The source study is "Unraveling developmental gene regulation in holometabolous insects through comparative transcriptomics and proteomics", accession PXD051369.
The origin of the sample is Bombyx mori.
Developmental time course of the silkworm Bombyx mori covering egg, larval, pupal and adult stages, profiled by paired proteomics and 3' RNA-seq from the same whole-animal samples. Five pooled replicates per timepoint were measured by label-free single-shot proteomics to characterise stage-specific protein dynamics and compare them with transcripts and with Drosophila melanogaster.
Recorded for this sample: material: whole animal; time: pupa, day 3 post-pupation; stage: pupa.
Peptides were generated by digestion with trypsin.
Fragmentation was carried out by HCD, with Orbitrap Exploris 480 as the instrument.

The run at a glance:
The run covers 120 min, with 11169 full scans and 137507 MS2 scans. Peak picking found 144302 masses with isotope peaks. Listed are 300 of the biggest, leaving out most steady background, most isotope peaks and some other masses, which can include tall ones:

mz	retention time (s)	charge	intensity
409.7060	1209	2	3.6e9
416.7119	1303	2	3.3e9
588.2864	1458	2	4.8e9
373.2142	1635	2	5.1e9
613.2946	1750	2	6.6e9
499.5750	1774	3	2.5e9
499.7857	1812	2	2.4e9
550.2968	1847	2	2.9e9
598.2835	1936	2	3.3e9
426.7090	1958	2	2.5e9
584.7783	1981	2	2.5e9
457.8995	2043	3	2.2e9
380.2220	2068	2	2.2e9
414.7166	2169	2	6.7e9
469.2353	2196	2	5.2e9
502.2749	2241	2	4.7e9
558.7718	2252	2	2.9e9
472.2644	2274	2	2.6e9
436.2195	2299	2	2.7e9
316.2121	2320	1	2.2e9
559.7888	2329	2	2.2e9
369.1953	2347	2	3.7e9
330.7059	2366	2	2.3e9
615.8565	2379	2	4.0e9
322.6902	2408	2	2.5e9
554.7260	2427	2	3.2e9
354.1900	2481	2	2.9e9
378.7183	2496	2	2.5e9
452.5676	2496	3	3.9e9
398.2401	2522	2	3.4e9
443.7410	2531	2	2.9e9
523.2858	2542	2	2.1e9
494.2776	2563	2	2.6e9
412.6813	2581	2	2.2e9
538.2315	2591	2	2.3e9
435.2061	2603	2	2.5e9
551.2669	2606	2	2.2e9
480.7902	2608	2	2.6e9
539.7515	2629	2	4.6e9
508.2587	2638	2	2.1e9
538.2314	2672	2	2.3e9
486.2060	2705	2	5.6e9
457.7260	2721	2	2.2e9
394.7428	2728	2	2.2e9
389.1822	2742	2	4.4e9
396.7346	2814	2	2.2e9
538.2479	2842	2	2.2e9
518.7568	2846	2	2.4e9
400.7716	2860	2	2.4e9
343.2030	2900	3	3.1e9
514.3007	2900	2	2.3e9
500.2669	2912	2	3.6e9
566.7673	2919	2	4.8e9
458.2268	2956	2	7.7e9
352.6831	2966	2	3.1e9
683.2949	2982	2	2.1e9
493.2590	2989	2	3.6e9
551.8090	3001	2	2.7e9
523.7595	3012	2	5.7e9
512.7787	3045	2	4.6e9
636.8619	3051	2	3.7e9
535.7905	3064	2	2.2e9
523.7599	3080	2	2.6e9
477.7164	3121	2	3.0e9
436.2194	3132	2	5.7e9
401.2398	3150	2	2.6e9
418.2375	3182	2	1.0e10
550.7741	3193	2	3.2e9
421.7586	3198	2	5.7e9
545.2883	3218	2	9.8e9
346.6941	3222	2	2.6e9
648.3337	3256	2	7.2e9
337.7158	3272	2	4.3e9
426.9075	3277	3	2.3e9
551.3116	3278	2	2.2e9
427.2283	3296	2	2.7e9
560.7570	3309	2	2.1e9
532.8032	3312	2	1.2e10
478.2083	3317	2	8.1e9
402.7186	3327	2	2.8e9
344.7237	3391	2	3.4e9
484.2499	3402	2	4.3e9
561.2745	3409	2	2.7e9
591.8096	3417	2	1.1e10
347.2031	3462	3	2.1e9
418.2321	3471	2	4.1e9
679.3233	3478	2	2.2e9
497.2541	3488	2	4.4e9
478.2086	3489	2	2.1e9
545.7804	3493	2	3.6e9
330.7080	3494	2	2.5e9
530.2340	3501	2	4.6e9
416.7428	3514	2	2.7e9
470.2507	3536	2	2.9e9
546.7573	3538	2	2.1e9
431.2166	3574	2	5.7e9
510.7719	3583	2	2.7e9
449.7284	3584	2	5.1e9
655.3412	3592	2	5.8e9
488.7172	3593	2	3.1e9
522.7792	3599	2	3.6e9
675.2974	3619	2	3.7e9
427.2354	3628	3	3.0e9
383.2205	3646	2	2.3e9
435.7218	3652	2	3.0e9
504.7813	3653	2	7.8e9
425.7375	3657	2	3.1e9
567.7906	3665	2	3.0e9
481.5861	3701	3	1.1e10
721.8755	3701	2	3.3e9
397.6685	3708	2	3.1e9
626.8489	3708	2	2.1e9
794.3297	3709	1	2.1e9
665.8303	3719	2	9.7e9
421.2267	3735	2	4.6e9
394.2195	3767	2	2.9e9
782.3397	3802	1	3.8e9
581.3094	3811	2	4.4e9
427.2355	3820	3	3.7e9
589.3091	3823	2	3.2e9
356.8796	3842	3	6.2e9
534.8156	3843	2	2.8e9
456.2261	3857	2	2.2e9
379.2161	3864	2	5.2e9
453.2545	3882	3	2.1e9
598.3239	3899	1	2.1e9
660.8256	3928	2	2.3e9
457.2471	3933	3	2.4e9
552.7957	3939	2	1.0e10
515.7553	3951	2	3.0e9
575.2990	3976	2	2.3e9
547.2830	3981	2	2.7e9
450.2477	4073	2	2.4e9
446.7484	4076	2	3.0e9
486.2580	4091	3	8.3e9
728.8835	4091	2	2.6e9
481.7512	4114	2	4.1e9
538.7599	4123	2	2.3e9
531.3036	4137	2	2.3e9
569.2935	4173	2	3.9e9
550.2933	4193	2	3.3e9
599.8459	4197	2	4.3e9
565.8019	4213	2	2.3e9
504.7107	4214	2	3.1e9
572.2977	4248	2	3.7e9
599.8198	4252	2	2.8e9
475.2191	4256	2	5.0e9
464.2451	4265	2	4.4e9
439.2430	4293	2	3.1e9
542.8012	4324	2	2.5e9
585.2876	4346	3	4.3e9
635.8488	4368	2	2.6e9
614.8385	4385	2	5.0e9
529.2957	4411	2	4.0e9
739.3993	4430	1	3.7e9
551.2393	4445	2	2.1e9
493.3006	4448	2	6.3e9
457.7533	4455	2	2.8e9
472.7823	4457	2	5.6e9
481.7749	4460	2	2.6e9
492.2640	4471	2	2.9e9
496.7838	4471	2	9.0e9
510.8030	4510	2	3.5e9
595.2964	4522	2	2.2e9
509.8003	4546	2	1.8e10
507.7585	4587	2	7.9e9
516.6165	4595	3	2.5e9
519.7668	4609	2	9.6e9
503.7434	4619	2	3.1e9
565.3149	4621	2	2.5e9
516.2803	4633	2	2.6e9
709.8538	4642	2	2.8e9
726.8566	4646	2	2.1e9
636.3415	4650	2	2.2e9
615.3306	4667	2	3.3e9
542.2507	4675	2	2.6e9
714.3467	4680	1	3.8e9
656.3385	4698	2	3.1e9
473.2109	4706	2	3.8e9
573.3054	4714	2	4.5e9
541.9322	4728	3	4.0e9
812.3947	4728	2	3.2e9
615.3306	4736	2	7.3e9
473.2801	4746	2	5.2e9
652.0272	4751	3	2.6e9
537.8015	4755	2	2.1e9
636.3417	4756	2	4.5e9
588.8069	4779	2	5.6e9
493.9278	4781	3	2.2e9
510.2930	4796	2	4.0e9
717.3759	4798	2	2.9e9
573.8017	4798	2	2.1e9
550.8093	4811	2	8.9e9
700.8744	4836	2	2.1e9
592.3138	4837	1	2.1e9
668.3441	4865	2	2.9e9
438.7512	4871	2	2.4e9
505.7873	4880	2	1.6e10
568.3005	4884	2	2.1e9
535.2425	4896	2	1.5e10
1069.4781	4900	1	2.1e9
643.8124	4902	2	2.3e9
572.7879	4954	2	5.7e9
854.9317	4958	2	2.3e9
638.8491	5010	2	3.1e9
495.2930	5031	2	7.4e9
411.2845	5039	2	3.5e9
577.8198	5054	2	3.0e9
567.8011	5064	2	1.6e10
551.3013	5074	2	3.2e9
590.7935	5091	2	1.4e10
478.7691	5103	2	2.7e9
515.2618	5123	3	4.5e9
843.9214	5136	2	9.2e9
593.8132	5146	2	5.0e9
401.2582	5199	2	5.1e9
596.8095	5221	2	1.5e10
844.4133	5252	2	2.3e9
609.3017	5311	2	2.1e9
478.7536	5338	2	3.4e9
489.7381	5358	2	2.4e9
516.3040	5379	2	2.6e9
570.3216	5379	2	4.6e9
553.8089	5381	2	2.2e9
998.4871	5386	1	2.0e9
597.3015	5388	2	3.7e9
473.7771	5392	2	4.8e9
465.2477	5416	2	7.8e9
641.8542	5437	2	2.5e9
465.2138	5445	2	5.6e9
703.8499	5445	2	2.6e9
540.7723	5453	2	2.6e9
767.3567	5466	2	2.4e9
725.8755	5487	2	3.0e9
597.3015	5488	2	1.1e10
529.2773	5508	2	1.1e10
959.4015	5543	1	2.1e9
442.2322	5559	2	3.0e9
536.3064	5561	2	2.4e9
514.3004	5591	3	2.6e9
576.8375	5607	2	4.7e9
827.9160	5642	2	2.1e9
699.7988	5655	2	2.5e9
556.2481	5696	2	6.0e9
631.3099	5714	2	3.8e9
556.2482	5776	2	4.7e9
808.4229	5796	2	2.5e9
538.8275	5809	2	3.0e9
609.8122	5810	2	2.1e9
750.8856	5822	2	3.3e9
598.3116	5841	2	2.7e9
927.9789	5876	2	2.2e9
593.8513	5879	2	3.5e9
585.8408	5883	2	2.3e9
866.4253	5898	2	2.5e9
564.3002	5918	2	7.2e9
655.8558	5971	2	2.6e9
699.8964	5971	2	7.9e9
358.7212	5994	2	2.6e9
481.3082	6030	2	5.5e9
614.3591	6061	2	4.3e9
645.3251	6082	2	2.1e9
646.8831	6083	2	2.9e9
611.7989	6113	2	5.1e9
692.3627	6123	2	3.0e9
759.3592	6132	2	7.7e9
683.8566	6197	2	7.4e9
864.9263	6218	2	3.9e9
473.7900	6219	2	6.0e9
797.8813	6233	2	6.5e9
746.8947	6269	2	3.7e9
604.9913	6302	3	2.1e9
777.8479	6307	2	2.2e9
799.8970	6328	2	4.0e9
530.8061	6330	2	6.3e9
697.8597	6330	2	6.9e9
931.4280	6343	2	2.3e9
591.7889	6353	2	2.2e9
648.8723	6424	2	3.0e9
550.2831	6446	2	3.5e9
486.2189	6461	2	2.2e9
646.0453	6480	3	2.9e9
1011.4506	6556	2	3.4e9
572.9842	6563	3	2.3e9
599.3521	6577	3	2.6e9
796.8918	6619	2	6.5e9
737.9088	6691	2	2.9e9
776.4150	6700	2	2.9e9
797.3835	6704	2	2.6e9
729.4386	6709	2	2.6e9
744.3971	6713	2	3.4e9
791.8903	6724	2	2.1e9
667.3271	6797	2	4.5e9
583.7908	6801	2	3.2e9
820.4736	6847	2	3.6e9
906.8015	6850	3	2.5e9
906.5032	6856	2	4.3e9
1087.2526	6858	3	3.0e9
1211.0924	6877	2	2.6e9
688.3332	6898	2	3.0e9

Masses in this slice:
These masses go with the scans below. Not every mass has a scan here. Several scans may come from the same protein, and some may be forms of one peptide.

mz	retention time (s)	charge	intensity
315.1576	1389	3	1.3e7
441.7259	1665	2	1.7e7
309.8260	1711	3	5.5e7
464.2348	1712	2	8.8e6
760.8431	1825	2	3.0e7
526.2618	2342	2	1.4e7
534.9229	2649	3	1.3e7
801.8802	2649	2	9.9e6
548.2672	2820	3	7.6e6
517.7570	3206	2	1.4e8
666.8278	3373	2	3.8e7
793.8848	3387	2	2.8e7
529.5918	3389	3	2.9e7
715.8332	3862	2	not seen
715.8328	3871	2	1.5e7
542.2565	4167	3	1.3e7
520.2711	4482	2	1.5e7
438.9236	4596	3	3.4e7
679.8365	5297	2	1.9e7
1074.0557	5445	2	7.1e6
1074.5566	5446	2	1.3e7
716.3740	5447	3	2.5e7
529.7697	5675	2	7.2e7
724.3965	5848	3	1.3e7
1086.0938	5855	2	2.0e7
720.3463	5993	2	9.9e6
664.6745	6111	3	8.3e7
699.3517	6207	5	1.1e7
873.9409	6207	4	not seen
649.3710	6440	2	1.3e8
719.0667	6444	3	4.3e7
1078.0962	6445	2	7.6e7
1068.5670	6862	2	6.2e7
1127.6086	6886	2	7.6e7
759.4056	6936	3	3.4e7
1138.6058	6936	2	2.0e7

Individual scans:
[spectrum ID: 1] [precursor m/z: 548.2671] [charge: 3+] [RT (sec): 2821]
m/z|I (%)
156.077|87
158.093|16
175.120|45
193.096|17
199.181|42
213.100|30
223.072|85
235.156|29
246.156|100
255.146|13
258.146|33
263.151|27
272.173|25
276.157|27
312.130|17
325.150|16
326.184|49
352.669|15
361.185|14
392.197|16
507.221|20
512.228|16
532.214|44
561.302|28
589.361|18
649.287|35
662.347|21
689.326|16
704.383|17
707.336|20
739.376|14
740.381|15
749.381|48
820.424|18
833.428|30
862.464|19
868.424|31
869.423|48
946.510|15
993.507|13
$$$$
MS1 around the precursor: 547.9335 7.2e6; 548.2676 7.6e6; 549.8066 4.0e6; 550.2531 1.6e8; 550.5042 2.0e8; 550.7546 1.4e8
Proposed peptides:
* C[Carbamidomethyl]TLHHMLSTTVDAR picked at isotope +1: 0.99
Protein: Uncharacterized protein (A0A8R1WMI8)
Marked peaks:
158.093 → y1-NH3
175.120 → y1
246.156 → y2
325.150 → b5^2
361.185 → y3
512.228 → b4
561.302 → y5
649.287 → b5
662.347 → y6
749.381 → y7
862.464 → y8
993.507 → y9

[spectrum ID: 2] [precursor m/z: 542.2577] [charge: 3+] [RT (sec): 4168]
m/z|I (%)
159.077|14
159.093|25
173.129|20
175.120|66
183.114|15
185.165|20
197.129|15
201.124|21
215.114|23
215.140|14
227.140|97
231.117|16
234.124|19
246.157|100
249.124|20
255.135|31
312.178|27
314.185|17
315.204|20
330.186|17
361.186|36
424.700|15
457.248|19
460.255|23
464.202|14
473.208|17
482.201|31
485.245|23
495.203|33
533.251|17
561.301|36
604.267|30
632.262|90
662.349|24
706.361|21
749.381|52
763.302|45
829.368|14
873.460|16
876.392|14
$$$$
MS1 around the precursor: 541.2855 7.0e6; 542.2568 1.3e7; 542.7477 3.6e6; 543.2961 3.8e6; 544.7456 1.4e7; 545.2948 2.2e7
Proposed peptides:
* C[Pyro-carbamidomethyl]TLHHMLSTTVDAR: 0.70
Protein: Uncharacterized protein (A0A8R1WMI8), if the peptide is right
Marked peaks:
173.129 → int(LS-CO)
175.120 → y1
183.114 → int(LS-H2O)
197.129 → int(TL-H2O)
201.124 → int(LS)
215.140 → int(TL)
246.157 → y2
361.186 → y3
460.255 → y4
473.208 → b8-H2O^2
495.203 → b4
561.301 → y5
604.267 → a5
632.262 → b5
662.349 → y6
749.381 → y7
763.302 → b6
876.392 → b7

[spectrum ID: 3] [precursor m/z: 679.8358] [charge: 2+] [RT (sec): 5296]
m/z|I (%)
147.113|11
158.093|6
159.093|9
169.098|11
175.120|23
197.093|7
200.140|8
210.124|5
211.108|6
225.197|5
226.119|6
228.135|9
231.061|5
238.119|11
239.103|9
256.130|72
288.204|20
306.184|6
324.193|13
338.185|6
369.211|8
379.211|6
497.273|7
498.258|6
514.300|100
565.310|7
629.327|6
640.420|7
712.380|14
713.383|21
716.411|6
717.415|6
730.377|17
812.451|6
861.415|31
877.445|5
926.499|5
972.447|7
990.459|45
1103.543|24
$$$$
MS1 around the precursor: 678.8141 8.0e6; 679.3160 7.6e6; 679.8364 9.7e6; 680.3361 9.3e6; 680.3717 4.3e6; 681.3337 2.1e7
Proposed peptides:
* [Acetyl]-VNIEMTDPEIR: 0.80
Protein: Uncharacterized protein (A0A8R1WMI8), if the peptide is right
Marked peaks:
158.093 → y1-NH3
175.120 → y1
228.135 → a2
238.119 → b2-H2O
239.103 → b2-NH3
256.130 → b2
288.204 → y2
369.211 → b3
497.273 → y4-NH3
498.258 → b4
514.300 → y4
629.327 → y5
730.377 → y6
861.415 → y7
972.447 → y8-H2O
990.459 → y8
1103.543 → y9

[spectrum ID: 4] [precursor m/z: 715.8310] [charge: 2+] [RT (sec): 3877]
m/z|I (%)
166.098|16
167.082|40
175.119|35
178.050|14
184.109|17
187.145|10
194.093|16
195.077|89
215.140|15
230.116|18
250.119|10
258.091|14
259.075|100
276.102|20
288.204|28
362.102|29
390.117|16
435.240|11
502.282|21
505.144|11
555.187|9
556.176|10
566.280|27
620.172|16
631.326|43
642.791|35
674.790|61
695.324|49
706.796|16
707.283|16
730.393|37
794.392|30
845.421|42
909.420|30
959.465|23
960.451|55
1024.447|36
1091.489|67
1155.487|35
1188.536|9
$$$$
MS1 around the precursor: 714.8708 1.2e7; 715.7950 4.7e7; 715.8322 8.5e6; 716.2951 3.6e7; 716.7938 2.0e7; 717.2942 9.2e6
Proposed peptides:
* IEDNPDVNMDLR: 0.90
Protein: Uncharacterized protein (A0A8R1WMI8)
Marked peaks:
175.119 → y1
215.140 → a2
288.204 → y2
959.465 → y8
1188.536 → y10
Looks chimeric with: QM[Oxidation]MDDVEMM[Oxidation]IR (2+, m/z 715.79): b2 276.102, y3 435.240, y4 566.280, y5 695.324, y6 794.392, y7 909.420, y8 1024.447, y9 1155.487

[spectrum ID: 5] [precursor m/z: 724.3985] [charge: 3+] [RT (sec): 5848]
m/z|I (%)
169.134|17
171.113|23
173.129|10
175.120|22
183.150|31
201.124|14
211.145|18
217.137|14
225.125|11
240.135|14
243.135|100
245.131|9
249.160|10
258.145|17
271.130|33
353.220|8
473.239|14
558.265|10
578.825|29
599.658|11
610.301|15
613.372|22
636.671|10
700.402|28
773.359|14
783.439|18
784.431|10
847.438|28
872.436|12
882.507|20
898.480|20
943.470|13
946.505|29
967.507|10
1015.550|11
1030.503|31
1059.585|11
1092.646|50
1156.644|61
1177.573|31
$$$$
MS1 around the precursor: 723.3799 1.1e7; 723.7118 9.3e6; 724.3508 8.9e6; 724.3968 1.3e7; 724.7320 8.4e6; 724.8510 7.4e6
Proposed peptides:
* AVSLATTGTNVPIVM[Oxidation]SPVLER: 0.90
Protein: Uncharacterized protein (A0A8R1WMI8)
Marked peaks:
171.113 → b2
175.120 → y1
240.135 → b3-H2O
258.145 → b3
353.220 → b4-H2O
578.825 → y10^2
613.372 → y5
700.402 → y6
783.439 → y7-CH4SO
784.431 → b9-H2O
847.438 → y7
882.507 → y8-CH4SO
946.505 → y8
1015.550 → b11
1059.585 → y9
1092.646 → y10-CH4SO
1156.644 → y10

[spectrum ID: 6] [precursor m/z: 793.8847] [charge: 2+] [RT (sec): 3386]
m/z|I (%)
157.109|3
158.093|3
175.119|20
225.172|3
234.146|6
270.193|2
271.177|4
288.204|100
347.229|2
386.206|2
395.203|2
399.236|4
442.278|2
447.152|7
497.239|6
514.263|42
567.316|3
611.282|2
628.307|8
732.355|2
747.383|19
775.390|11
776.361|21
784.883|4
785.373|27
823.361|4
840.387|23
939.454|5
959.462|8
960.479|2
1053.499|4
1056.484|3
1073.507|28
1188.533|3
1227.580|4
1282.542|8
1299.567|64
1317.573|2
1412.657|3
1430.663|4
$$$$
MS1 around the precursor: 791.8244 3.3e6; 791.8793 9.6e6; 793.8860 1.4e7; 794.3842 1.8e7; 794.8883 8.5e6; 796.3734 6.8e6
Against scan 4, this peptide measures about 156.11 Da heavier. Recurring here: that scan's y1, y2, y8 and y10.
Proposed peptides:
* RIEDNPDVNMDLR: 0.99
Protein: Uncharacterized protein (A0A8R1WMI8)
Marked peaks:
157.109 → y1-H2O
158.093 → y1-NH3
175.119 → y1
270.193 → b2
271.177 → y2-NH3
288.204 → y2
386.206 → y3-NH3
399.236 → b3
497.239 → b4-NH3
514.263 → b4
611.282 → b5-NH3
628.307 → b5
747.383 → y6
784.883 → prec-H2O^2
785.373 → prec-NH3^2
823.361 → b7-NH3
840.387 → b7
939.454 → b8
959.462 → y8
1053.499 → b9
1056.484 → y9-NH3
1073.507 → y9
1188.533 → y10
1282.542 → b11-NH3
1299.567 → b11
1317.573 → y11
1412.657 → b12
1430.663 → y12

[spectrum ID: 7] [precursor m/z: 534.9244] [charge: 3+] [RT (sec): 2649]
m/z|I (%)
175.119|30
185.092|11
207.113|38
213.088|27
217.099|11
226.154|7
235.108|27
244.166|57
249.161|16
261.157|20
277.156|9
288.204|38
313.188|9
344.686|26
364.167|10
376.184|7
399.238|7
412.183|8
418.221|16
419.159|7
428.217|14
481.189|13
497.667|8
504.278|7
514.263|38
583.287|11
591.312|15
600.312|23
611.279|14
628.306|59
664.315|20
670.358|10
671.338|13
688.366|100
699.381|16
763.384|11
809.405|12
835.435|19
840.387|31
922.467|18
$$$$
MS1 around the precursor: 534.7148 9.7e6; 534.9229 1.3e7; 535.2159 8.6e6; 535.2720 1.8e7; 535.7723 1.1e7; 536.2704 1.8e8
Against scan 6, this peptide measures about 16.00 Da heavier. Shared peaks include that scan's b3, b4, b5, b7, y1 and y2. Shifted by that mass: scan 6's y6 to 763.384.
Proposed peptides:
* RIEDNPDVNM[Oxidation]DLR: 0.99
Protein: Uncharacterized protein (A0A8R1WMI8)
Marked peaks:
175.119 → y1
288.204 → y2
399.238 → b3
412.183 → b7-NH3^2
514.263 → b4
600.312 → a5
611.279 → b5-NH3
628.306 → b5
664.315 → y5
699.381 → y6-CH4SO
763.384 → y6
840.387 → b7
Looks chimeric with: FSFPSKDNK (2+, m/z 535.27): b2 235.108, y2 261.157, y3 376.184, y4 504.278, y5 591.312, y6 688.366, y7 835.435, y8 922.467

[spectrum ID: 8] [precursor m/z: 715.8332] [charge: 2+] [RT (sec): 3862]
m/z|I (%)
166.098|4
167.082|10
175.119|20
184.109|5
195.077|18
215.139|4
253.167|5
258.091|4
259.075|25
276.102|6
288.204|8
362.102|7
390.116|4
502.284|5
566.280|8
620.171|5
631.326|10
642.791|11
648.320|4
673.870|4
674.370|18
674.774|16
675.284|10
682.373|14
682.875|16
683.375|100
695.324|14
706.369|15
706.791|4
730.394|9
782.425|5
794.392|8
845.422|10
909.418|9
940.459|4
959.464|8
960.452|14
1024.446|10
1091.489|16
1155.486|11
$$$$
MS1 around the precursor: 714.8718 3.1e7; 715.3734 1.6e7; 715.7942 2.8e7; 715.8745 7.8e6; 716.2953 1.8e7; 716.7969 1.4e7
The same precursor as scan 4 and at about the same time. The peaks in common include scan 4's y1, y2 and y8.
Proposed peptides:
* IEDNPDVNMDLR: 0.90
Protein: Uncharacterized protein (A0A8R1WMI8)
Marked peaks:
175.119 → y1
215.139 → a2
288.204 → y2
648.320 → y5
959.464 → y8
Looks chimeric with: QM[Oxidation]MDDVEMM[Oxidation]IR (2+, m/z 715.79): b2 276.102, y4 566.280, y5 695.324, y6 794.392, y7 909.418, y8 1024.446, y9 1155.486

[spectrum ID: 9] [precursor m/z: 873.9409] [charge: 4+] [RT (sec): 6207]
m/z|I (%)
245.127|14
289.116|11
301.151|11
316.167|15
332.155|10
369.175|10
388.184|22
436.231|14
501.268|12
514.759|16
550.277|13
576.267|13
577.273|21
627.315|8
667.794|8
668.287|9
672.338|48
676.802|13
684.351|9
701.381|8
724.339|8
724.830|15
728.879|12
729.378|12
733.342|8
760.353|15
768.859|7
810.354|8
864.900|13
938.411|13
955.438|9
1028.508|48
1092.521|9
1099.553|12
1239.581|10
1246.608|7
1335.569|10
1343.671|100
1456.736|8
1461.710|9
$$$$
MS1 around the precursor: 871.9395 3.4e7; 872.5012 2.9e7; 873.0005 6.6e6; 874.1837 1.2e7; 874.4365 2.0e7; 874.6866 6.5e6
Proposed peptides:
* QDGIEFHQPEGNLAISSNVIPFAPTFHSFHR: 0.90
Protein: Uncharacterized protein (A0A8R1WMI8)
Marked peaks:
289.116 → int(SSN)
301.151 → int(SNV)
316.167 → int(PFA)
388.184 → int(SSNV)
514.759 → y8^2
550.277 → y9^2
667.794 → b12-H2O^2
668.287 → b12-NH3^2
672.338 → y11^2
676.802 → b12^2
724.339 → b13-H2O^2
724.830 → b13-NH3^2
728.879 → y12^2
729.378 → y12^2 isotope
733.342 → b13^2
760.353 → b14-NH3^2
768.859 → b14^2
810.354 → b7-NH3
938.411 → b8-NH3
955.438 → b8
1028.508 → y8
1099.553 → y9
1246.608 → y10
1335.569 → b12-NH3
1343.671 → y11
1456.736 → y12

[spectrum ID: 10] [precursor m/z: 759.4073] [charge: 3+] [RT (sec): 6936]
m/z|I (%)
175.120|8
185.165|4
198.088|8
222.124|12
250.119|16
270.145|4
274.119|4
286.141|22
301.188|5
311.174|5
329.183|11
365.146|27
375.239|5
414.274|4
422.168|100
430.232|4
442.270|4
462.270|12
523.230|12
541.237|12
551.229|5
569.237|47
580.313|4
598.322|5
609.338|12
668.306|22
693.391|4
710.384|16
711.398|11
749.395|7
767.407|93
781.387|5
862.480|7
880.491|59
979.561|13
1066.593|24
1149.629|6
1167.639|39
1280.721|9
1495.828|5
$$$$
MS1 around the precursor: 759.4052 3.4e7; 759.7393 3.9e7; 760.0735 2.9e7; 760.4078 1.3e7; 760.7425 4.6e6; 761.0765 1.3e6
Proposed peptides:
* GGIDGFVLGSAITSVLGTFSSLR with a sodium ion in place of a proton (+21.982 Da); the site is not settled: 0.90
Protein: Uncharacterized protein (A0A8R1WMI8)
Marked peaks:
175.120 → y1
329.183 → int(LGSA)
365.146 → b4
375.239 → y3
422.168 → b5
462.270 → y4
541.237 → a6
551.229 → b6-H2O
569.237 → b6
609.338 → y5
668.306 → b7
710.384 → y6
711.398 → y14-NH3^2
749.395 → y7-H2O
767.407 → y7
781.387 → b8
862.480 → y8-H2O
880.491 → y8
979.561 → y9
1066.593 → y10
1149.629 → y11-H2O
1167.639 → y11
1280.721 → y12
1495.828 → y15

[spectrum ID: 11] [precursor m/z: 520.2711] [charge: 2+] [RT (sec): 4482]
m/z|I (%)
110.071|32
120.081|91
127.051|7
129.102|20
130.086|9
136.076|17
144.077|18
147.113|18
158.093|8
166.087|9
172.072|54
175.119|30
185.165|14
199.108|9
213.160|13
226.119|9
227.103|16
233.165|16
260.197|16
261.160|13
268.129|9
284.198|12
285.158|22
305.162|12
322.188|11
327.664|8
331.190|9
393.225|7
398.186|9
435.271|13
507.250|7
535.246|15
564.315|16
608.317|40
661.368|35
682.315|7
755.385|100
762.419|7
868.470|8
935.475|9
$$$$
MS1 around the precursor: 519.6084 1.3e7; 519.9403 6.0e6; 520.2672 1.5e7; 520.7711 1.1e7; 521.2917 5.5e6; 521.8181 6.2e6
Proposed peptides:
* NGIFSQAFR: 0.99
Protein: Uncharacterized protein (A0A8R1WMI8)
Marked peaks:
120.081 → immonium F
144.077 → a2
158.093 → y1-NH3
172.072 → b2
175.119 → y1
233.165 → int(IF-CO)
261.160 → int(IF)
268.129 → b3-NH3
285.158 → b3
305.162 → y2-NH3
322.188 → y2
393.225 → y3
608.317 → y5
755.385 → y6
868.470 → y7
Looks chimeric with: M[Oxidation]LHHFLTPEIFR (3+, m/z 519.61): b3 398.186, y3 435.271, b4 535.246, y4 564.315, y5 661.368, b5 682.315, y6 762.419

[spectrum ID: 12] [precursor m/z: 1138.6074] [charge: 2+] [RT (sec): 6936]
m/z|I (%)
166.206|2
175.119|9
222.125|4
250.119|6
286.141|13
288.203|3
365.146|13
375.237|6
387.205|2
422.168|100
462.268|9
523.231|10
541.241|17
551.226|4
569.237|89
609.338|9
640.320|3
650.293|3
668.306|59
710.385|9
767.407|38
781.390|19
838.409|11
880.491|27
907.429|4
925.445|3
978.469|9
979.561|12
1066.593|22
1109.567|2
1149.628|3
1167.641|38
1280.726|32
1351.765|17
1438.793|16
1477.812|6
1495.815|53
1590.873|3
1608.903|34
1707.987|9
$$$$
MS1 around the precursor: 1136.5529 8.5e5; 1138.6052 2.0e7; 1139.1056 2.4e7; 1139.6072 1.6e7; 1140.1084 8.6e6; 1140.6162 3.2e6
The same neutral mass as scan 10, at another charge and at about the same time. The peaks in common include that scan's y6, y7, y8, y9, y10, y11, y12 and y15.
Proposed peptides:
* GGIDGFVLGSAITSVLGTFSSLR + a sodium ion in place of a proton (+21.982 Da) (site open): 0.90
Protein: Uncharacterized protein (A0A8R1WMI8)
Marked peaks:
175.119 → y1
288.203 → y2
365.146 → b4
375.237 → y3
422.168 → b5
462.268 → y4
541.241 → a6
551.226 → b6-H2O
569.237 → b6
609.338 → y5
650.293 → b7-H2O
668.306 → b7
710.385 → y6
767.407 → y7
781.390 → b8
838.409 → b9
880.491 → y8
907.429 → b10-H2O
925.445 → b10
978.469 → b11-H2O
979.561 → y9
1066.593 → y10
1109.567 → b12
1149.628 → y11-H2O
1167.641 → y11
1280.726 → y12
1351.765 → y13
1438.793 → y14
1477.812 → y15-H2O
1495.815 → y15
1608.903 → y16

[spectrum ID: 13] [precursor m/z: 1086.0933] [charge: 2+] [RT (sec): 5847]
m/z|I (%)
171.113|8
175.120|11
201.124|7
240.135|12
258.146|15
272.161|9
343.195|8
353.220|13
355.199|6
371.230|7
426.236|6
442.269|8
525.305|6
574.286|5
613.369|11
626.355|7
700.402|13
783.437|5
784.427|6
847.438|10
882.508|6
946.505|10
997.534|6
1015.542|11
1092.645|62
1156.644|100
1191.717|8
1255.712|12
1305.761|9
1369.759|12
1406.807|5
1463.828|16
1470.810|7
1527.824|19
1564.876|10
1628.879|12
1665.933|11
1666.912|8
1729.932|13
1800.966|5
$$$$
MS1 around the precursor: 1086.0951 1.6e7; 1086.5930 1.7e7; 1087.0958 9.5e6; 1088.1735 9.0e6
Same neutral mass as scan 5, at another charge and at about the same time. Recurring here: scan 5's b3, b11, y1, y5, y6, y7, y8 and y10.
Proposed peptides:
* AVSLATTGTNVPIVM[Oxidation]SPVLER: 0.99
Protein: Uncharacterized protein (A0A8R1WMI8)
Marked peaks:
171.113 → b2
175.120 → y1
201.124 → int(SL)
240.135 → b3-H2O
258.146 → b3
272.161 → int(SLA)
353.220 → b4-H2O
371.230 → b4
442.269 → b5
525.305 → b6-H2O
613.369 → y5
626.355 → b7-H2O
700.402 → y6
783.437 → y7-CH4SO
784.427 → b9-H2O
847.438 → y7
882.508 → y8-CH4SO
946.505 → y8
997.534 → b11-H2O
1015.542 → b11
1092.645 → y10-CH4SO
1156.644 → y10
1191.717 → y11-CH4SO
1255.712 → y11
1305.761 → y12-CH4SO
1369.759 → y12
1406.807 → y13-CH4SO
1463.828 → y14-CH4SO
1470.810 → y13
1527.824 → y14
1564.876 → y15-CH4SO
1628.879 → y15
1665.933 → y16-CH4SO
1729.932 → y16
1800.966 → y17

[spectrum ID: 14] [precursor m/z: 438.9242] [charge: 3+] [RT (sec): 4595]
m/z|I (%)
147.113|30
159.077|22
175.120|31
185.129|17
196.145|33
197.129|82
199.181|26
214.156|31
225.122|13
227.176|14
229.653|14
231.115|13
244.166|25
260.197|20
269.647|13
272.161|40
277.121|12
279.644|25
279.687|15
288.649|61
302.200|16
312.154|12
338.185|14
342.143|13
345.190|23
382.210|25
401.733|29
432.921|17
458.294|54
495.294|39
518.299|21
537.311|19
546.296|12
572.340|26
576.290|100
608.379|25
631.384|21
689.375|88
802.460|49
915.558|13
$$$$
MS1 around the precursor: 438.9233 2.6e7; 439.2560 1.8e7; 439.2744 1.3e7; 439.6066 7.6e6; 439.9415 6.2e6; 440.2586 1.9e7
Proposed peptides:
* QLSALLLHTYR: 0.99
Protein: Uncharacterized protein (A0A8R1WMI8)
Marked peaks:
159.077 → int(SA)
175.120 → y1
185.129 → int(AL)
199.181 → int(LL-CO)
214.156 → a2
225.122 → b2-NH3
227.176 → int(LL)
272.161 → int(LSA)
279.644 → y4-H2O^2
288.649 → y4^2
312.154 → b3-NH3
338.185 → y2
345.190 → y5^2
382.210 → b4-H2O
401.733 → y6^2
432.921 → prec-H2O^3
495.294 → b5-H2O
537.311 → y9^2
576.290 → y4
608.379 → b6-H2O
689.375 → y5
802.460 → y6

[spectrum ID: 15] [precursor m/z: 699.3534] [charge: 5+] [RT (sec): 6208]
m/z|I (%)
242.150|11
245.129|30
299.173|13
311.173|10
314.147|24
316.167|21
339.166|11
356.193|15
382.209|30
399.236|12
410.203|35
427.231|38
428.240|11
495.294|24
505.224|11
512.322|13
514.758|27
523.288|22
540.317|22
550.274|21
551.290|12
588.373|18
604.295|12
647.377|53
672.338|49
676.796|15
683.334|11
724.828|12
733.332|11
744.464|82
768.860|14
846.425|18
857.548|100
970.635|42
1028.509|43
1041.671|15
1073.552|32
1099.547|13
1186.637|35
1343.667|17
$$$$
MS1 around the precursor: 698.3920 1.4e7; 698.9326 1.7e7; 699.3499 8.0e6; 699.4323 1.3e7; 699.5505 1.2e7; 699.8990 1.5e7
Same neutral mass as scan 9, in a different charge state and at about the same time. The peaks in common include scan 9's b12^2, b14^2, y8, y8^2, y9, y9^2, y11 and y11^2.
Proposed peptides:
* QDGIEFHQPEGNLAISSNVIPFAPTFHSFHR: 0.60
Protein: Uncharacterized protein (A0A8R1WMI8), if the peptide is right
Marked peaks:
299.173 → int(NLA)
316.167 → int(PFA)
514.758 → y8^2
550.274 → y9^2
672.338 → y11^2
676.796 → b12^2
683.334 → y5
724.828 → b13-NH3^2
768.860 → b14^2
1028.509 → y8
1099.547 → y9
1343.667 → y11
Looks chimeric with: LGANAILGVSLAVAK (2+, m/z 698.93): b3 242.150, b4 356.193, b5 427.231, b6 540.317, y6 588.373, y8 744.464, y9 857.548, y10 970.635, y11 1041.671

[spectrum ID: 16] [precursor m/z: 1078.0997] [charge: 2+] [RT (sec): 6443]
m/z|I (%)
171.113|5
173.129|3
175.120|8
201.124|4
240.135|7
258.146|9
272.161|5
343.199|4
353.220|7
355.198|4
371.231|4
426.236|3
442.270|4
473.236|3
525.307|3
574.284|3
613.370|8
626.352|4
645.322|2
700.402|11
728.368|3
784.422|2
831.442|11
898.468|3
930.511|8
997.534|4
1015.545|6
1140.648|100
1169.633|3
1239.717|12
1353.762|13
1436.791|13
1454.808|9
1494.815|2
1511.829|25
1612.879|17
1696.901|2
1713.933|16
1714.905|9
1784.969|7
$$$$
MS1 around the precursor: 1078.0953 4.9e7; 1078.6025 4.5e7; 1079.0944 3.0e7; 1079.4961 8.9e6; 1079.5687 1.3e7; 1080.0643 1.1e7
Against scan 13, the neutral mass is about 15.99 Da lighter. The peaks in common include scan 13's b2, b3, b4, b5, b11, y1, y5 and y6. Moved by the same mass: that scan's y7 to 831.442, y8 to 930.511, y10 to 1140.648, y11 to 1239.717, y12 to 1353.762.
Proposed peptides:
* AVSLATTGTNVPIVMSPVLER: 0.99
Protein: Uncharacterized protein (A0A8R1WMI8)
Marked peaks:
171.113 → b2
173.129 → int(SL-CO)
175.120 → y1
201.124 → int(SL)
240.135 → b3-H2O
258.146 → b3
272.161 → int(SLA)
353.220 → b4-H2O
371.231 → b4
442.270 → b5
525.307 → b6-H2O
613.370 → y5
626.352 → b7-H2O
700.402 → y6
784.422 → b9-H2O
831.442 → y7
898.468 → b10-H2O
930.511 → y8
997.534 → b11-H2O
1015.545 → b11
1140.648 → y10
1239.717 → y11
1353.762 → y12
1436.791 → y13-H2O
1454.808 → y13
1494.815 → y14-NH3
1511.829 → y14
1612.879 → y15
1696.901 → y16-NH3
1713.933 → y16
1784.969 → y17

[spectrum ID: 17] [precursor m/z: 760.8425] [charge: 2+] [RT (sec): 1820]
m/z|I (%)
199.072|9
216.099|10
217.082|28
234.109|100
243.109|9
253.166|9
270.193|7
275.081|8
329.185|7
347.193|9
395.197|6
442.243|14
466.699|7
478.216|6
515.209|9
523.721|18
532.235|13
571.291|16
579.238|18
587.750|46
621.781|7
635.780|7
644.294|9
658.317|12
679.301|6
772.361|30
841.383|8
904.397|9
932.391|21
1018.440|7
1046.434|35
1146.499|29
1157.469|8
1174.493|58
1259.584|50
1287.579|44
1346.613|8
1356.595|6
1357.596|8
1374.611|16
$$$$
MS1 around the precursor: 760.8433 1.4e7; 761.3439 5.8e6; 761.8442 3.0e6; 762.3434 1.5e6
Proposed peptides:
* LRGDESNC[Carbamidomethyl]NQLSQ: 0.99
Protein: Uncharacterized protein (A0A8R1WMI8)
Marked peaks:
216.099 → y2-H2O
217.082 → y2-NH3
234.109 → y2
243.109 → int(NQ)
253.166 → b2-NH3
270.193 → b2
275.081 → int(NC[Carbamidomethyl])
329.185 → y3-H2O
347.193 → y3
442.243 → b4
466.699 → b8^2
515.209 → b9-NH3^2
523.721 → b9^2
579.238 → b10-NH3^2
587.750 → b10^2
635.780 → b11-NH3^2
644.294 → b11^2
658.317 → b6
679.301 → b12-NH3^2
772.361 → b7
904.397 → a8
932.391 → b8
1018.440 → a9
1046.434 → b9
1146.499 → a10
1157.469 → b10-NH3
1174.493 → b10
1259.584 → a11
1287.579 → b11
1346.613 → a12
1356.595 → b12-H2O
1357.596 → b12-NH3
1374.611 → b12

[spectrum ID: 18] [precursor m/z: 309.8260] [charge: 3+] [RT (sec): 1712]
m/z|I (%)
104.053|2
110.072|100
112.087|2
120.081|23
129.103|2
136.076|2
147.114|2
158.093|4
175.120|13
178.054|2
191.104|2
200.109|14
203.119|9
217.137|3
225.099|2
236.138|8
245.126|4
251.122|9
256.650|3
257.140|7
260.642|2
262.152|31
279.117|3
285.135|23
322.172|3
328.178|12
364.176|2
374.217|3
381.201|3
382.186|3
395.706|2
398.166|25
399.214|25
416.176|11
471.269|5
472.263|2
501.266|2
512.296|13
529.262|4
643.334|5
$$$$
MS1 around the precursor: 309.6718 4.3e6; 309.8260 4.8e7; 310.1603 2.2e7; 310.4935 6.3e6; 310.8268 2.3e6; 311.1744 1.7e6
Proposed peptides:
* HFMIHSR: 0.99
Protein: Uncharacterized protein (A0A8R1WMI8)
Marked peaks:
104.053 → immonium M
110.072 → immonium H
112.087 → immonium R-NH3
120.081 → immonium F
158.093 → y1-NH3
175.120 → y1
191.104 → y3-H2O^2
200.109 → y3^2
225.099 → int(HS)
245.126 → y2-NH3
251.122 → int(FM-CO)
256.650 → y4^2
257.140 → a2
262.152 → y2
279.117 → int(FM)
285.135 → b2
322.172 → y5^2
381.201 → y3-H2O
382.186 → y3-NH3
395.706 → y6^2
398.166 → b3-H2O
399.214 → y3
416.176 → b3
501.266 → a4
512.296 → y4
529.262 → b4
643.334 → y5

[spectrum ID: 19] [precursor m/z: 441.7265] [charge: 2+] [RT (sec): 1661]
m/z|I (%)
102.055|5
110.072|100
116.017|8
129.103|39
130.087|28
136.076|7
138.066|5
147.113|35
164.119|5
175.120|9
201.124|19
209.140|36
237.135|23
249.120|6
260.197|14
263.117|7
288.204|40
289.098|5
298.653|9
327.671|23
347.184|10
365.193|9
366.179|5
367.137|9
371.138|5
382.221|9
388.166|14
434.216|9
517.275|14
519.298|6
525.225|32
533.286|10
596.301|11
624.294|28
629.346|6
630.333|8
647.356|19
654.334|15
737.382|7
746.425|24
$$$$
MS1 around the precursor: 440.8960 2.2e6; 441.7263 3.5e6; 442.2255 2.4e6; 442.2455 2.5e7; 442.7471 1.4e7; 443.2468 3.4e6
Proposed peptides:
* DIHNDIR: 0.60
Protein: Uncharacterized protein (A0A8R1WMI8), if the peptide is right
Marked peaks:
110.072 → immonium H
175.120 → y1
201.124 → a2
288.204 → y2
327.671 → y5^2
366.179 → b3
367.137 → int(HND)
517.275 → y4
654.334 → y5
Looks chimeric with: HVQC[Carbamidomethyl]VLK (2+, m/z 442.25): y1 147.113, b2 237.135, y2 260.197, b3 365.193, y4 519.298, b4 525.225, b5 624.294, y5 647.356, b6 737.382, y6 746.425

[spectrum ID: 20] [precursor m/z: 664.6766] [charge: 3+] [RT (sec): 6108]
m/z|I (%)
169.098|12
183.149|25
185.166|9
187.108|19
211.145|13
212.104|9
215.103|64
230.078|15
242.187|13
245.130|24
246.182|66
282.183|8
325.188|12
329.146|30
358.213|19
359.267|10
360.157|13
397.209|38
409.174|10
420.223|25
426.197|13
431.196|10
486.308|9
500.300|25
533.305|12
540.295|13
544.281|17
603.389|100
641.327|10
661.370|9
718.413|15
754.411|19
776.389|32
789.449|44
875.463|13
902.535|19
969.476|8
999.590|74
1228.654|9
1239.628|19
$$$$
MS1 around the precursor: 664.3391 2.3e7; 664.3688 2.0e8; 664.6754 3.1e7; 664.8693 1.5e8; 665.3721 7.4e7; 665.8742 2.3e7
Proposed peptides:
* IVNPLC[Carbamidomethyl]GSQFVDQLSGTR picked at isotope +1: 0.90
Protein: Uncharacterized protein (A0A8R1WMI8)
Marked peaks:
185.166 → a2
420.223 → y4
533.305 → y5
661.370 → y6
776.389 → y7
875.463 → y8
969.476 → b9

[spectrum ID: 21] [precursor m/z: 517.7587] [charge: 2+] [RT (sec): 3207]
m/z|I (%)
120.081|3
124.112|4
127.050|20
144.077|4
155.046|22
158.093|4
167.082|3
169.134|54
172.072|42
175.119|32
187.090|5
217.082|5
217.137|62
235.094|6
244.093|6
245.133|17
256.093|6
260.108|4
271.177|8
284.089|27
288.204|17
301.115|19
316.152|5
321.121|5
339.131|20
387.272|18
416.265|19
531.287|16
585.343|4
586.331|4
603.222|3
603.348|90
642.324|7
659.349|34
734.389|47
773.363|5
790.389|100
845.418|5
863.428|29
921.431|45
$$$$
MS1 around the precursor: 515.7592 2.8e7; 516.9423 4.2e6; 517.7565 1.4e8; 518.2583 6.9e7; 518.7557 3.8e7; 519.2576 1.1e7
Proposed peptides:
* IMMQDQLR: 0.99
Protein: Uncharacterized protein (A0A8R1WMI8)
Marked peaks:
158.093 → y1-NH3
175.119 → y1
217.137 → a2
244.093 → int(QD)
245.133 → b2
260.108 → int(MQ)
271.177 → y2-NH3
288.204 → y2
416.265 → y3
531.287 → y4
642.324 → y5-NH3
659.349 → y5
773.363 → y6-NH3
790.389 → y6
921.431 → y7
Looks chimeric with: GNEMSEVLR (2+, m/z 517.75): b2 172.072, b3 301.115, y3 387.272, y5 603.348, y6 734.389, y7 863.428

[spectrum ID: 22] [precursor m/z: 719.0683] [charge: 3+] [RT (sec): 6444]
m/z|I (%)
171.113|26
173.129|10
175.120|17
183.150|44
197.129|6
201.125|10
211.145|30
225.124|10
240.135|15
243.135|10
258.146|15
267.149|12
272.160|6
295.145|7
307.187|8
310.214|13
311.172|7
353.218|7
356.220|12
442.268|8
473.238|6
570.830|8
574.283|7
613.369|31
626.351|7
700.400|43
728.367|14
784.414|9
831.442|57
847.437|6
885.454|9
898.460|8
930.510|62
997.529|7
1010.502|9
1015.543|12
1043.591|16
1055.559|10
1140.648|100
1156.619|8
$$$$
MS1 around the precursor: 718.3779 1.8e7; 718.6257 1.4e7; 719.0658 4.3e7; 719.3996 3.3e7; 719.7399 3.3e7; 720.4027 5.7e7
The same neutral mass as scan 16, in a different charge state and at about the same time. Recurring here: scan 16's b5, b11, y1, y5, y6, y7, y8 and y10.
Proposed peptides:
* AVSLATTGTNVPIVMSPVLER: 0.99
Protein: Uncharacterized protein (A0A8R1WMI8)
Marked peaks:
171.113 → b2
173.129 → int(SL-CO)
175.120 → y1
183.150 → int(PI-CO)
197.129 → int(VP)
201.125 → int(SL)
211.145 → int(PI)
225.124 → int(LE-H2O)
240.135 → b3-H2O
243.135 → int(LE)
258.146 → b3
272.160 → int(SLA)
307.187 → y5^2
310.214 → int(VPI)
311.172 → int(NVP)
353.218 → b4-H2O
442.268 → b5
570.830 → y10^2
613.369 → y5
626.351 → b7-H2O
700.400 → y6
831.442 → y7
898.460 → b10-H2O
930.510 → y8
997.529 → b11-H2O
1015.543 → b11
1043.591 → y9
1140.648 → y10

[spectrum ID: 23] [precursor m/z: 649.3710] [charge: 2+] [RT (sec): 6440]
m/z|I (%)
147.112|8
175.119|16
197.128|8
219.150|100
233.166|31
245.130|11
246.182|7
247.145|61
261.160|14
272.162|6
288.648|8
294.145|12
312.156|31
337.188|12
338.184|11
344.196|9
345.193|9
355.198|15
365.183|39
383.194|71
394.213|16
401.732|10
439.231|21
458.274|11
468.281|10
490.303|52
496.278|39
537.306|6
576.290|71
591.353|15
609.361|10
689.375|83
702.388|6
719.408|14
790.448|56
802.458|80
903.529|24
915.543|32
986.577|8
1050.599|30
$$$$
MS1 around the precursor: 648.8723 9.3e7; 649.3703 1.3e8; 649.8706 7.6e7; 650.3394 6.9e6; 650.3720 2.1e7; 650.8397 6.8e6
Relative to scan 14, the neutral mass is about 17.02 Da lighter. Shared peaks include scan 14's y1, y2, y4, y5, y5^2, y6, y6^2 and y9^2.
Proposed peptides:
* [Gln->pyro-Glu]-QLSALLLHTYR: 0.99
Protein: Uncharacterized protein (A0A8R1WMI8)
Marked peaks:
175.119 → y1
197.128 → a2
272.162 → int(LSA)
294.145 → b3-H2O
312.156 → b3
338.184 → y2
345.193 → y5^2
355.198 → a4
365.183 → b4-H2O
383.194 → b4
401.732 → y6^2
439.231 → y3
458.274 → y7^2
468.281 → a5
496.278 → b5
537.306 → y9^2
576.290 → y4
591.353 → b6-H2O
609.361 → b6
689.375 → y5
802.458 → y6
915.543 → y7
986.577 → y8
Looks chimeric with: FVFLAQTPFVK (2+, m/z 648.87): y1 147.112, y2 246.182, b2 247.145, b3 394.213, y4 490.303, y6 719.408, y7 790.448, y8 903.529, y9 1050.599

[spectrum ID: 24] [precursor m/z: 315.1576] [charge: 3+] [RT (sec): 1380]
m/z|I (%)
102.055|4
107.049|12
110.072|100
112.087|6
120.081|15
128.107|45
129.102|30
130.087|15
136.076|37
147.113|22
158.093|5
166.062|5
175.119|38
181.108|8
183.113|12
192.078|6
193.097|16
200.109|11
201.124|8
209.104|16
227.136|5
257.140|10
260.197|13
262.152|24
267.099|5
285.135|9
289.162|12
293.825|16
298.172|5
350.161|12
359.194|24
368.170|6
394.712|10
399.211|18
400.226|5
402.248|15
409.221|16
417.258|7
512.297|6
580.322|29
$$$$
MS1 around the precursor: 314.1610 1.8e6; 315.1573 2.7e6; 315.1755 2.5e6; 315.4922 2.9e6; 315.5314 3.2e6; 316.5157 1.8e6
Compared with scan 18, the neutral mass is about 15.99 Da heavier. Recurring here: that scan's b2, y1, y2, y3, y3^2 and y4.
Proposed peptides:
* HFM[Oxidation]IHSR: 0.99
Protein: Uncharacterized protein (A0A8R1WMI8)
Marked peaks:
110.072 → immonium H
112.087 → immonium R-NH3
120.081 → immonium F
158.093 → y1-NH3
175.119 → y1
200.109 → y3^2
257.140 → a2
262.152 → y2
285.135 → b2
293.825 → prec-CH4SO^3
368.170 → b3-CH4SO
399.211 → y3
512.297 → y4

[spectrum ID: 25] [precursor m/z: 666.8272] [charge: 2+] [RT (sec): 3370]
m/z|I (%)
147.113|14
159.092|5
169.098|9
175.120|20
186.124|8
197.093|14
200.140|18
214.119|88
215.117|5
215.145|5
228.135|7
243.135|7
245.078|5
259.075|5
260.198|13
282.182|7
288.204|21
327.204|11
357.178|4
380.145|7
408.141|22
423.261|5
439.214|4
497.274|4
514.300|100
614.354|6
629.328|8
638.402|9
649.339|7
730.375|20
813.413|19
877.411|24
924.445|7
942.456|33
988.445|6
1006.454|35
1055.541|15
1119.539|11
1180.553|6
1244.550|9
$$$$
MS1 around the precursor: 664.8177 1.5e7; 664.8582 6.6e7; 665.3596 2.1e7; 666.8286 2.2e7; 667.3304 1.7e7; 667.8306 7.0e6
Proposed peptides:
* VNIEM[Oxidation]TDPEIR: 0.99
Protein: Uncharacterized protein (A0A8R1WMI8)
Marked peaks:
175.120 → y1
186.124 → a2
197.093 → b2-NH3
200.140 → int(NI-CO)
214.119 → b2
228.135 → int(NI)
243.135 → int(IE)
288.204 → y2
327.204 → b3
357.178 → y6-NH3^2
439.214 → y7^2
497.274 → y4-NH3
514.300 → y4
629.328 → y5
730.375 → y6
813.413 → y7-CH4SO
877.411 → y7
942.456 → y8-CH4SO
988.445 → y8-H2O
1006.454 → y8
1055.541 → y9-CH4SO
1119.539 → y9

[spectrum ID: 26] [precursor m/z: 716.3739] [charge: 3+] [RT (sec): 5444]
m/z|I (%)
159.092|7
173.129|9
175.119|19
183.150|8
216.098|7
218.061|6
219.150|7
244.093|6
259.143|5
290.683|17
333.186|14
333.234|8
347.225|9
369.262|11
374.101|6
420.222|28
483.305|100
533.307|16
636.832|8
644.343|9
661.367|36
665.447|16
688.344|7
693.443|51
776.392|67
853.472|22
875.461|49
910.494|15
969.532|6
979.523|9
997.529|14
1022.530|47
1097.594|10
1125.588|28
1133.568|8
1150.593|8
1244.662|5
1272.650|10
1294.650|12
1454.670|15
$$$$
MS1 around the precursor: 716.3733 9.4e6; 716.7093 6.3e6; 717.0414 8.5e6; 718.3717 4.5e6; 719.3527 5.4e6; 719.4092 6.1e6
Proposed peptides:
* RIVNPLC[Carbamidomethyl]GSQFVDQLSGTR: 0.99
Protein: Uncharacterized protein (A0A8R1WMI8)
Marked peaks:
175.119 → y1
216.098 → int(SQ)
218.061 → int(C[Carbamidomethyl]G)
244.093 → int(DQ)
259.143 → y2-NH3
290.683 → b5^2
333.186 → y3
347.225 → b6^2
369.262 → b3
420.222 → y4
483.305 → b4
533.307 → y5
636.832 → b11^2
644.343 → y6-NH3
661.367 → y6
665.447 → a6
693.443 → b6
776.392 → y7
853.472 → b7
875.461 → y8
910.494 → b8
969.532 → a9
979.523 → b9-H2O
997.529 → b9
1022.530 → y9
1097.594 → a10
1125.588 → b10
1133.568 → y10-NH3
1150.593 → y10
1244.662 → a11
1272.650 → b11
1294.650 → y12
1454.670 → y13

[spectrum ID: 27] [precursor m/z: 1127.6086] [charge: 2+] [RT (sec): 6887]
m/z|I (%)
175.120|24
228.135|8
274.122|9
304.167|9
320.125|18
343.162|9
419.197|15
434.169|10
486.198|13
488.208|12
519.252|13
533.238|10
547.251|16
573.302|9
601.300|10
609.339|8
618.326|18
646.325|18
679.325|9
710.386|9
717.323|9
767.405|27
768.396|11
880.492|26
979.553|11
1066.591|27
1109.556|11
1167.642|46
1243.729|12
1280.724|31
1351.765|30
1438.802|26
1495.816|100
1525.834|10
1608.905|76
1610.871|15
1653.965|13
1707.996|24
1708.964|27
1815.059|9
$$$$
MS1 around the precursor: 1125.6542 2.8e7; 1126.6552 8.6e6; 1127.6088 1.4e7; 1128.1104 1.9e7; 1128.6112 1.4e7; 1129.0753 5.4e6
Against scan 10, this peptide measures about 22.00 Da lighter. Recurring here: that scan's y6, y7, y8, y9, y10, y11, y12 and y15. Shifted by that mass: that scan's b6 to 547.251.
Proposed peptides:
* GGIDGFVLGSAITSVLGTFSSLR: 0.99
Protein: Uncharacterized protein (A0A8R1WMI8)
Marked peaks:
175.120 → y1
228.135 → b3
304.167 → int(GFV)
320.125 → int(DGF)
343.162 → b4
419.197 → int(DGFV)
547.251 → b6
609.339 → y5
618.326 → a7
646.325 → b7
710.386 → y6
767.405 → y7
880.492 → y8
979.553 → y9
1066.591 → y10
1167.642 → y11
1280.724 → y12
1351.765 → y13
1438.802 → y14
1495.816 → y15
1608.905 → y16

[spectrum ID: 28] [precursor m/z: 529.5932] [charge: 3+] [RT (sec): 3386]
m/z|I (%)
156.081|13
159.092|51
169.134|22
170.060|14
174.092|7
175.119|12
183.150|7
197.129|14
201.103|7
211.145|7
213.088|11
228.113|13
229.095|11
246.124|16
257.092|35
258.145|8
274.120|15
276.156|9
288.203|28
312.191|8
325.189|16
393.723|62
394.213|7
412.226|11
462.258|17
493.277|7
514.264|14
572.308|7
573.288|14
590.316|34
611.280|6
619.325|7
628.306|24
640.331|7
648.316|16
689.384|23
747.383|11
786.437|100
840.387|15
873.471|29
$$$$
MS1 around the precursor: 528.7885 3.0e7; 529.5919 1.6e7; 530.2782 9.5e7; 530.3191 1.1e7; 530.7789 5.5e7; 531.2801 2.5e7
Same neutral mass as scan 6, at another charge and at about the same time. Shared peaks include scan 6's b4, b5, b7, y1, y2 and y6.
Proposed peptides:
* RIEDNPDVNMDLR: 0.99
Protein: Uncharacterized protein (A0A8R1WMI8)
Marked peaks:
175.119 → y1
288.203 → y2
514.264 → b4
611.280 → b5-NH3
628.306 → b5
648.316 → y5
747.383 → y6
840.387 → b7

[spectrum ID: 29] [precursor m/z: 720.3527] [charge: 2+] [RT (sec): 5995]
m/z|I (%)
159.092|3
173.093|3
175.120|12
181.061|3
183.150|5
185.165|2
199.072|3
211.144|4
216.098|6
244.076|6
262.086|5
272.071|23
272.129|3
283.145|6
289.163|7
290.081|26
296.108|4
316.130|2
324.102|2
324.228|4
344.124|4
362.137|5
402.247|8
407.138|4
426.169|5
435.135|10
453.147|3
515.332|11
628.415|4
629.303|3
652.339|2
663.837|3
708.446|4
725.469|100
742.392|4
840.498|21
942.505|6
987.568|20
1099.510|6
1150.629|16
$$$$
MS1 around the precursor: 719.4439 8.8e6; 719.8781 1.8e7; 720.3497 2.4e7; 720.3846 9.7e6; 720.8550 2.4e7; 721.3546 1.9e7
Proposed peptides:
* EC[Carbamidomethyl]YFDPILLNR: 0.99
Protein: Uncharacterized protein (A0A8R1WMI8)
Marked peaks:
175.120 → y1
183.150 → int(PI-CO)
211.144 → int(PI)
262.086 → a2
272.071 → b2-H2O
289.163 → y2
290.081 → b2
296.108 → int(C[Carbamidomethyl]Y-CO)
324.102 → int(C[Carbamidomethyl]Y)
324.228 → int(PIL)
402.247 → y3
426.169 → int(YFD)
435.135 → b3-H2O
453.147 → b3
515.332 → y4
628.415 → y5
708.446 → y6-NH3
725.469 → y6
840.498 → y7
987.568 → y8
1150.629 → y9

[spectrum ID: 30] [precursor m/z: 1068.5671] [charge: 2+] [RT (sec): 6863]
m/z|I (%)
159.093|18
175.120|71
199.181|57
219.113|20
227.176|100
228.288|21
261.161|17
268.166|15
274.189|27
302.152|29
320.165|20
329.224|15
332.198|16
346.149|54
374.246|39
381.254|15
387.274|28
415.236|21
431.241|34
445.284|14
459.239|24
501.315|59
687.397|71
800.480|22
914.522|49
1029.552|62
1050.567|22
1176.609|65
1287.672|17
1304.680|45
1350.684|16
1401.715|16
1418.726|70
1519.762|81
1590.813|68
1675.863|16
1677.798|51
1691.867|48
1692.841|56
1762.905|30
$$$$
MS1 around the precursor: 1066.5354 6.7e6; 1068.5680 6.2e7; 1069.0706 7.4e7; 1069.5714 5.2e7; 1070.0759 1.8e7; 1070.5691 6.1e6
Proposed peptides:
* LLFATATNQFDNIWNLVR: 0.99
Protein: Uncharacterized protein (A0A8R1WMI8)
Marked peaks:
159.093 → immonium W
175.120 → y1
199.181 → a2
219.113 → int(FA)
227.176 → b2
261.161 → int(LF)
274.189 → y2
302.152 → int(FAT-H2O)
320.165 → int(FAT)
332.198 → int(LFA)
374.246 → b3
387.274 → y3
445.284 → b4
501.315 → y4
687.397 → y5
800.480 → y6
914.522 → y7
1029.552 → y8
1176.609 → y9
1304.680 → y10
1401.715 → y11-NH3
1418.726 → y11
1519.762 → y12
1590.813 → y13
1691.867 → y14
1762.905 → y15

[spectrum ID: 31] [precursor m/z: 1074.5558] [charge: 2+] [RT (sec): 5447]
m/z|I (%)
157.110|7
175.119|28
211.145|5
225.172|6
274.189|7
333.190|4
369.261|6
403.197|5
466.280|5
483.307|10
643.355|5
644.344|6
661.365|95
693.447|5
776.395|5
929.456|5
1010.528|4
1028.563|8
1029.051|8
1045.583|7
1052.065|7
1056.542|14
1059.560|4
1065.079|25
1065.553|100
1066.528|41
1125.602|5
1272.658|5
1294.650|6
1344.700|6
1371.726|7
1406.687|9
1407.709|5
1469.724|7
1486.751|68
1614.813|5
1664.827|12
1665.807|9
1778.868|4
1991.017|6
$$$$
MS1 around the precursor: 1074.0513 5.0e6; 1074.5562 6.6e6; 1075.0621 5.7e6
Proposed peptides:
* RIVNPLC[Carbamidomethyl]GSQFVDQLSGTR picked at isotope +1: 0.99
Protein: Uncharacterized protein (A0A8R1WMI8)
Marked peaks:
157.110 → y1-H2O
175.119 → y1
211.145 → int(PL)
333.190 → y3
369.261 → b3
403.197 → y4-NH3
466.280 → b4-NH3
483.307 → b4
643.355 → y6-H2O
644.344 → y6-NH3
661.365 → y6
693.447 → b6
776.395 → y7
1065.553 → prec-NH3^2
1125.602 → b10
1272.658 → b11
1294.650 → y12
1371.726 → b12
1469.724 → b13-NH3
1486.751 → b13
1614.813 → b14
1664.827 → y15
1778.868 → y16
1991.017 → y18

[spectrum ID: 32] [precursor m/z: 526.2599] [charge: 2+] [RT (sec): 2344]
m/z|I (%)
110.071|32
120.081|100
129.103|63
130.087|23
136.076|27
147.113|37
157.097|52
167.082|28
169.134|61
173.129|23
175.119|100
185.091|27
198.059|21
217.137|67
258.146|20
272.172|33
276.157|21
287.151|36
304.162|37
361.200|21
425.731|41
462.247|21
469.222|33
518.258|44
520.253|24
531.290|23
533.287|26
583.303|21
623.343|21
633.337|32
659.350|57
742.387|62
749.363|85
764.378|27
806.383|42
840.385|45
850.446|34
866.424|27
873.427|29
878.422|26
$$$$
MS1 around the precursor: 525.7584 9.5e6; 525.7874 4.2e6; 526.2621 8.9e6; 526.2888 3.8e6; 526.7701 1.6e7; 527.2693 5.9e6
Proposed peptides:
* IMM[Oxidation]QDQLR picked at isotope +1: 0.99
Protein: Uncharacterized protein (A0A8R1WMI8)
Marked peaks:
175.119 → y1
217.137 → a2
469.222 → y7^2
531.290 → y4
659.350 → y5
742.387 → y6-CH4SO
806.383 → y6
873.427 → y7-CH4SO

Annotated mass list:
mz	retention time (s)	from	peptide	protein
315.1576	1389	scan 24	HFM[Oxidation]IHSR	Uncharacterized protein (A0A8R1WMI8)
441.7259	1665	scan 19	DIHNDIR (uncertain)	Uncharacterized protein (A0A8R1WMI8), if the peptide is right
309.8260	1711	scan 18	HFMIHSR	Uncharacterized protein (A0A8R1WMI8)
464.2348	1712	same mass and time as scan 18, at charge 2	HFMIHSR	Uncharacterized protein (A0A8R1WMI8)
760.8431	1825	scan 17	LRGDESNC[Carbamidomethyl]NQLSQ	Uncharacterized protein (A0A8R1WMI8)
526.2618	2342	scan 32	IMM[Oxidation]QDQLR picked at isotope +1	Uncharacterized protein (A0A8R1WMI8)
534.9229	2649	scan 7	RIEDNPDVNM[Oxidation]DLR	Uncharacterized protein (A0A8R1WMI8)
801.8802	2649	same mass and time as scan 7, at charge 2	RIEDNPDVNM[Oxidation]DLR	Uncharacterized protein (A0A8R1WMI8)
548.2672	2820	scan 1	C[Carbamidomethyl]TLHHMLSTTVDAR picked at isotope +1	Uncharacterized protein (A0A8R1WMI8)
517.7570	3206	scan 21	IMMQDQLR	Uncharacterized protein (A0A8R1WMI8)
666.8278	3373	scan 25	VNIEM[Oxidation]TDPEIR	Uncharacterized protein (A0A8R1WMI8)
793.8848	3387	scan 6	RIEDNPDVNMDLR	Uncharacterized protein (A0A8R1WMI8)
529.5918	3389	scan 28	RIEDNPDVNMDLR	Uncharacterized protein (A0A8R1WMI8)
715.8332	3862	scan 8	IEDNPDVNMDLR	Uncharacterized protein (A0A8R1WMI8)
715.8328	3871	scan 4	IEDNPDVNMDLR	Uncharacterized protein (A0A8R1WMI8)
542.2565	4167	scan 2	C[Pyro-carbamidomethyl]TLHHMLSTTVDAR (uncertain)	Uncharacterized protein (A0A8R1WMI8), if the peptide is right
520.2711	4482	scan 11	NGIFSQAFR	Uncharacterized protein (A0A8R1WMI8)
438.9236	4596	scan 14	QLSALLLHTYR	Uncharacterized protein (A0A8R1WMI8)
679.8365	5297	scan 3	[Acetyl]-VNIEMTDPEIR (uncertain)	Uncharacterized protein (A0A8R1WMI8), if the peptide is right
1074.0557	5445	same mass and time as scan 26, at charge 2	RIVNPLC[Carbamidomethyl]GSQFVDQLSGTR	Uncharacterized protein (A0A8R1WMI8)
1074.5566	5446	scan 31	RIVNPLC[Carbamidomethyl]GSQFVDQLSGTR picked at isotope +1	Uncharacterized protein (A0A8R1WMI8)
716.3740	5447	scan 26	RIVNPLC[Carbamidomethyl]GSQFVDQLSGTR	Uncharacterized protein (A0A8R1WMI8)
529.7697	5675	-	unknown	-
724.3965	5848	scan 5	AVSLATTGTNVPIVM[Oxidation]SPVLER	Uncharacterized protein (A0A8R1WMI8)
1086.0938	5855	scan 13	AVSLATTGTNVPIVM[Oxidation]SPVLER	Uncharacterized protein (A0A8R1WMI8)
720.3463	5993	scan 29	EC[Carbamidomethyl]YFDPILLNR	Uncharacterized protein (A0A8R1WMI8)
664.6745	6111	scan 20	IVNPLC[Carbamidomethyl]GSQFVDQLSGTR picked at isotope +1	Uncharacterized protein (A0A8R1WMI8)
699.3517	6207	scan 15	QDGIEFHQPEGNLAISSNVIPFAPTFHSFHR (uncertain)	Uncharacterized protein (A0A8R1WMI8), if the peptide is right
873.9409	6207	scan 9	QDGIEFHQPEGNLAISSNVIPFAPTFHSFHR	Uncharacterized protein (A0A8R1WMI8)
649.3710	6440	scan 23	[Gln->pyro-Glu]-QLSALLLHTYR	Uncharacterized protein (A0A8R1WMI8)
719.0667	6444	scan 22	AVSLATTGTNVPIVMSPVLER	Uncharacterized protein (A0A8R1WMI8)
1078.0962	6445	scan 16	AVSLATTGTNVPIVMSPVLER	Uncharacterized protein (A0A8R1WMI8)
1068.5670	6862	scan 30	LLFATATNQFDNIWNLVR	Uncharacterized protein (A0A8R1WMI8)
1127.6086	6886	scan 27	GGIDGFVLGSAITSVLGTFSSLR	Uncharacterized protein (A0A8R1WMI8)
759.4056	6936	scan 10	GGIDGFVLGSAITSVLGTFSSLR and a sodium ion in place of a proton (+21.982 Da), position not fixed by the fragments	Uncharacterized protein (A0A8R1WMI8)
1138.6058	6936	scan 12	GGIDGFVLGSAITSVLGTFSSLR with a sodium ion in place of a proton (+21.982 Da); the site is not settled	Uncharacterized protein (A0A8R1WMI8)

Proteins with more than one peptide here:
- Scans 1, 4, 5, 6, 7, 8, 9, 10, 11, 12, 13, 14, 16, 17, 18, 20, 21, 22, 23, 24, 25, 26, 27, 28, 29, 30, 31 and 32: 16 peptides of Uncharacterized protein (A0A8R1WMI8). These scans cover residues 31-41, 58-112, 139-165, 322-362, 375-383, 546-553, 599-616, 624-644 and 651-669 of its 831 residues. Scans 2, 3, 15 and 19 may belong here too.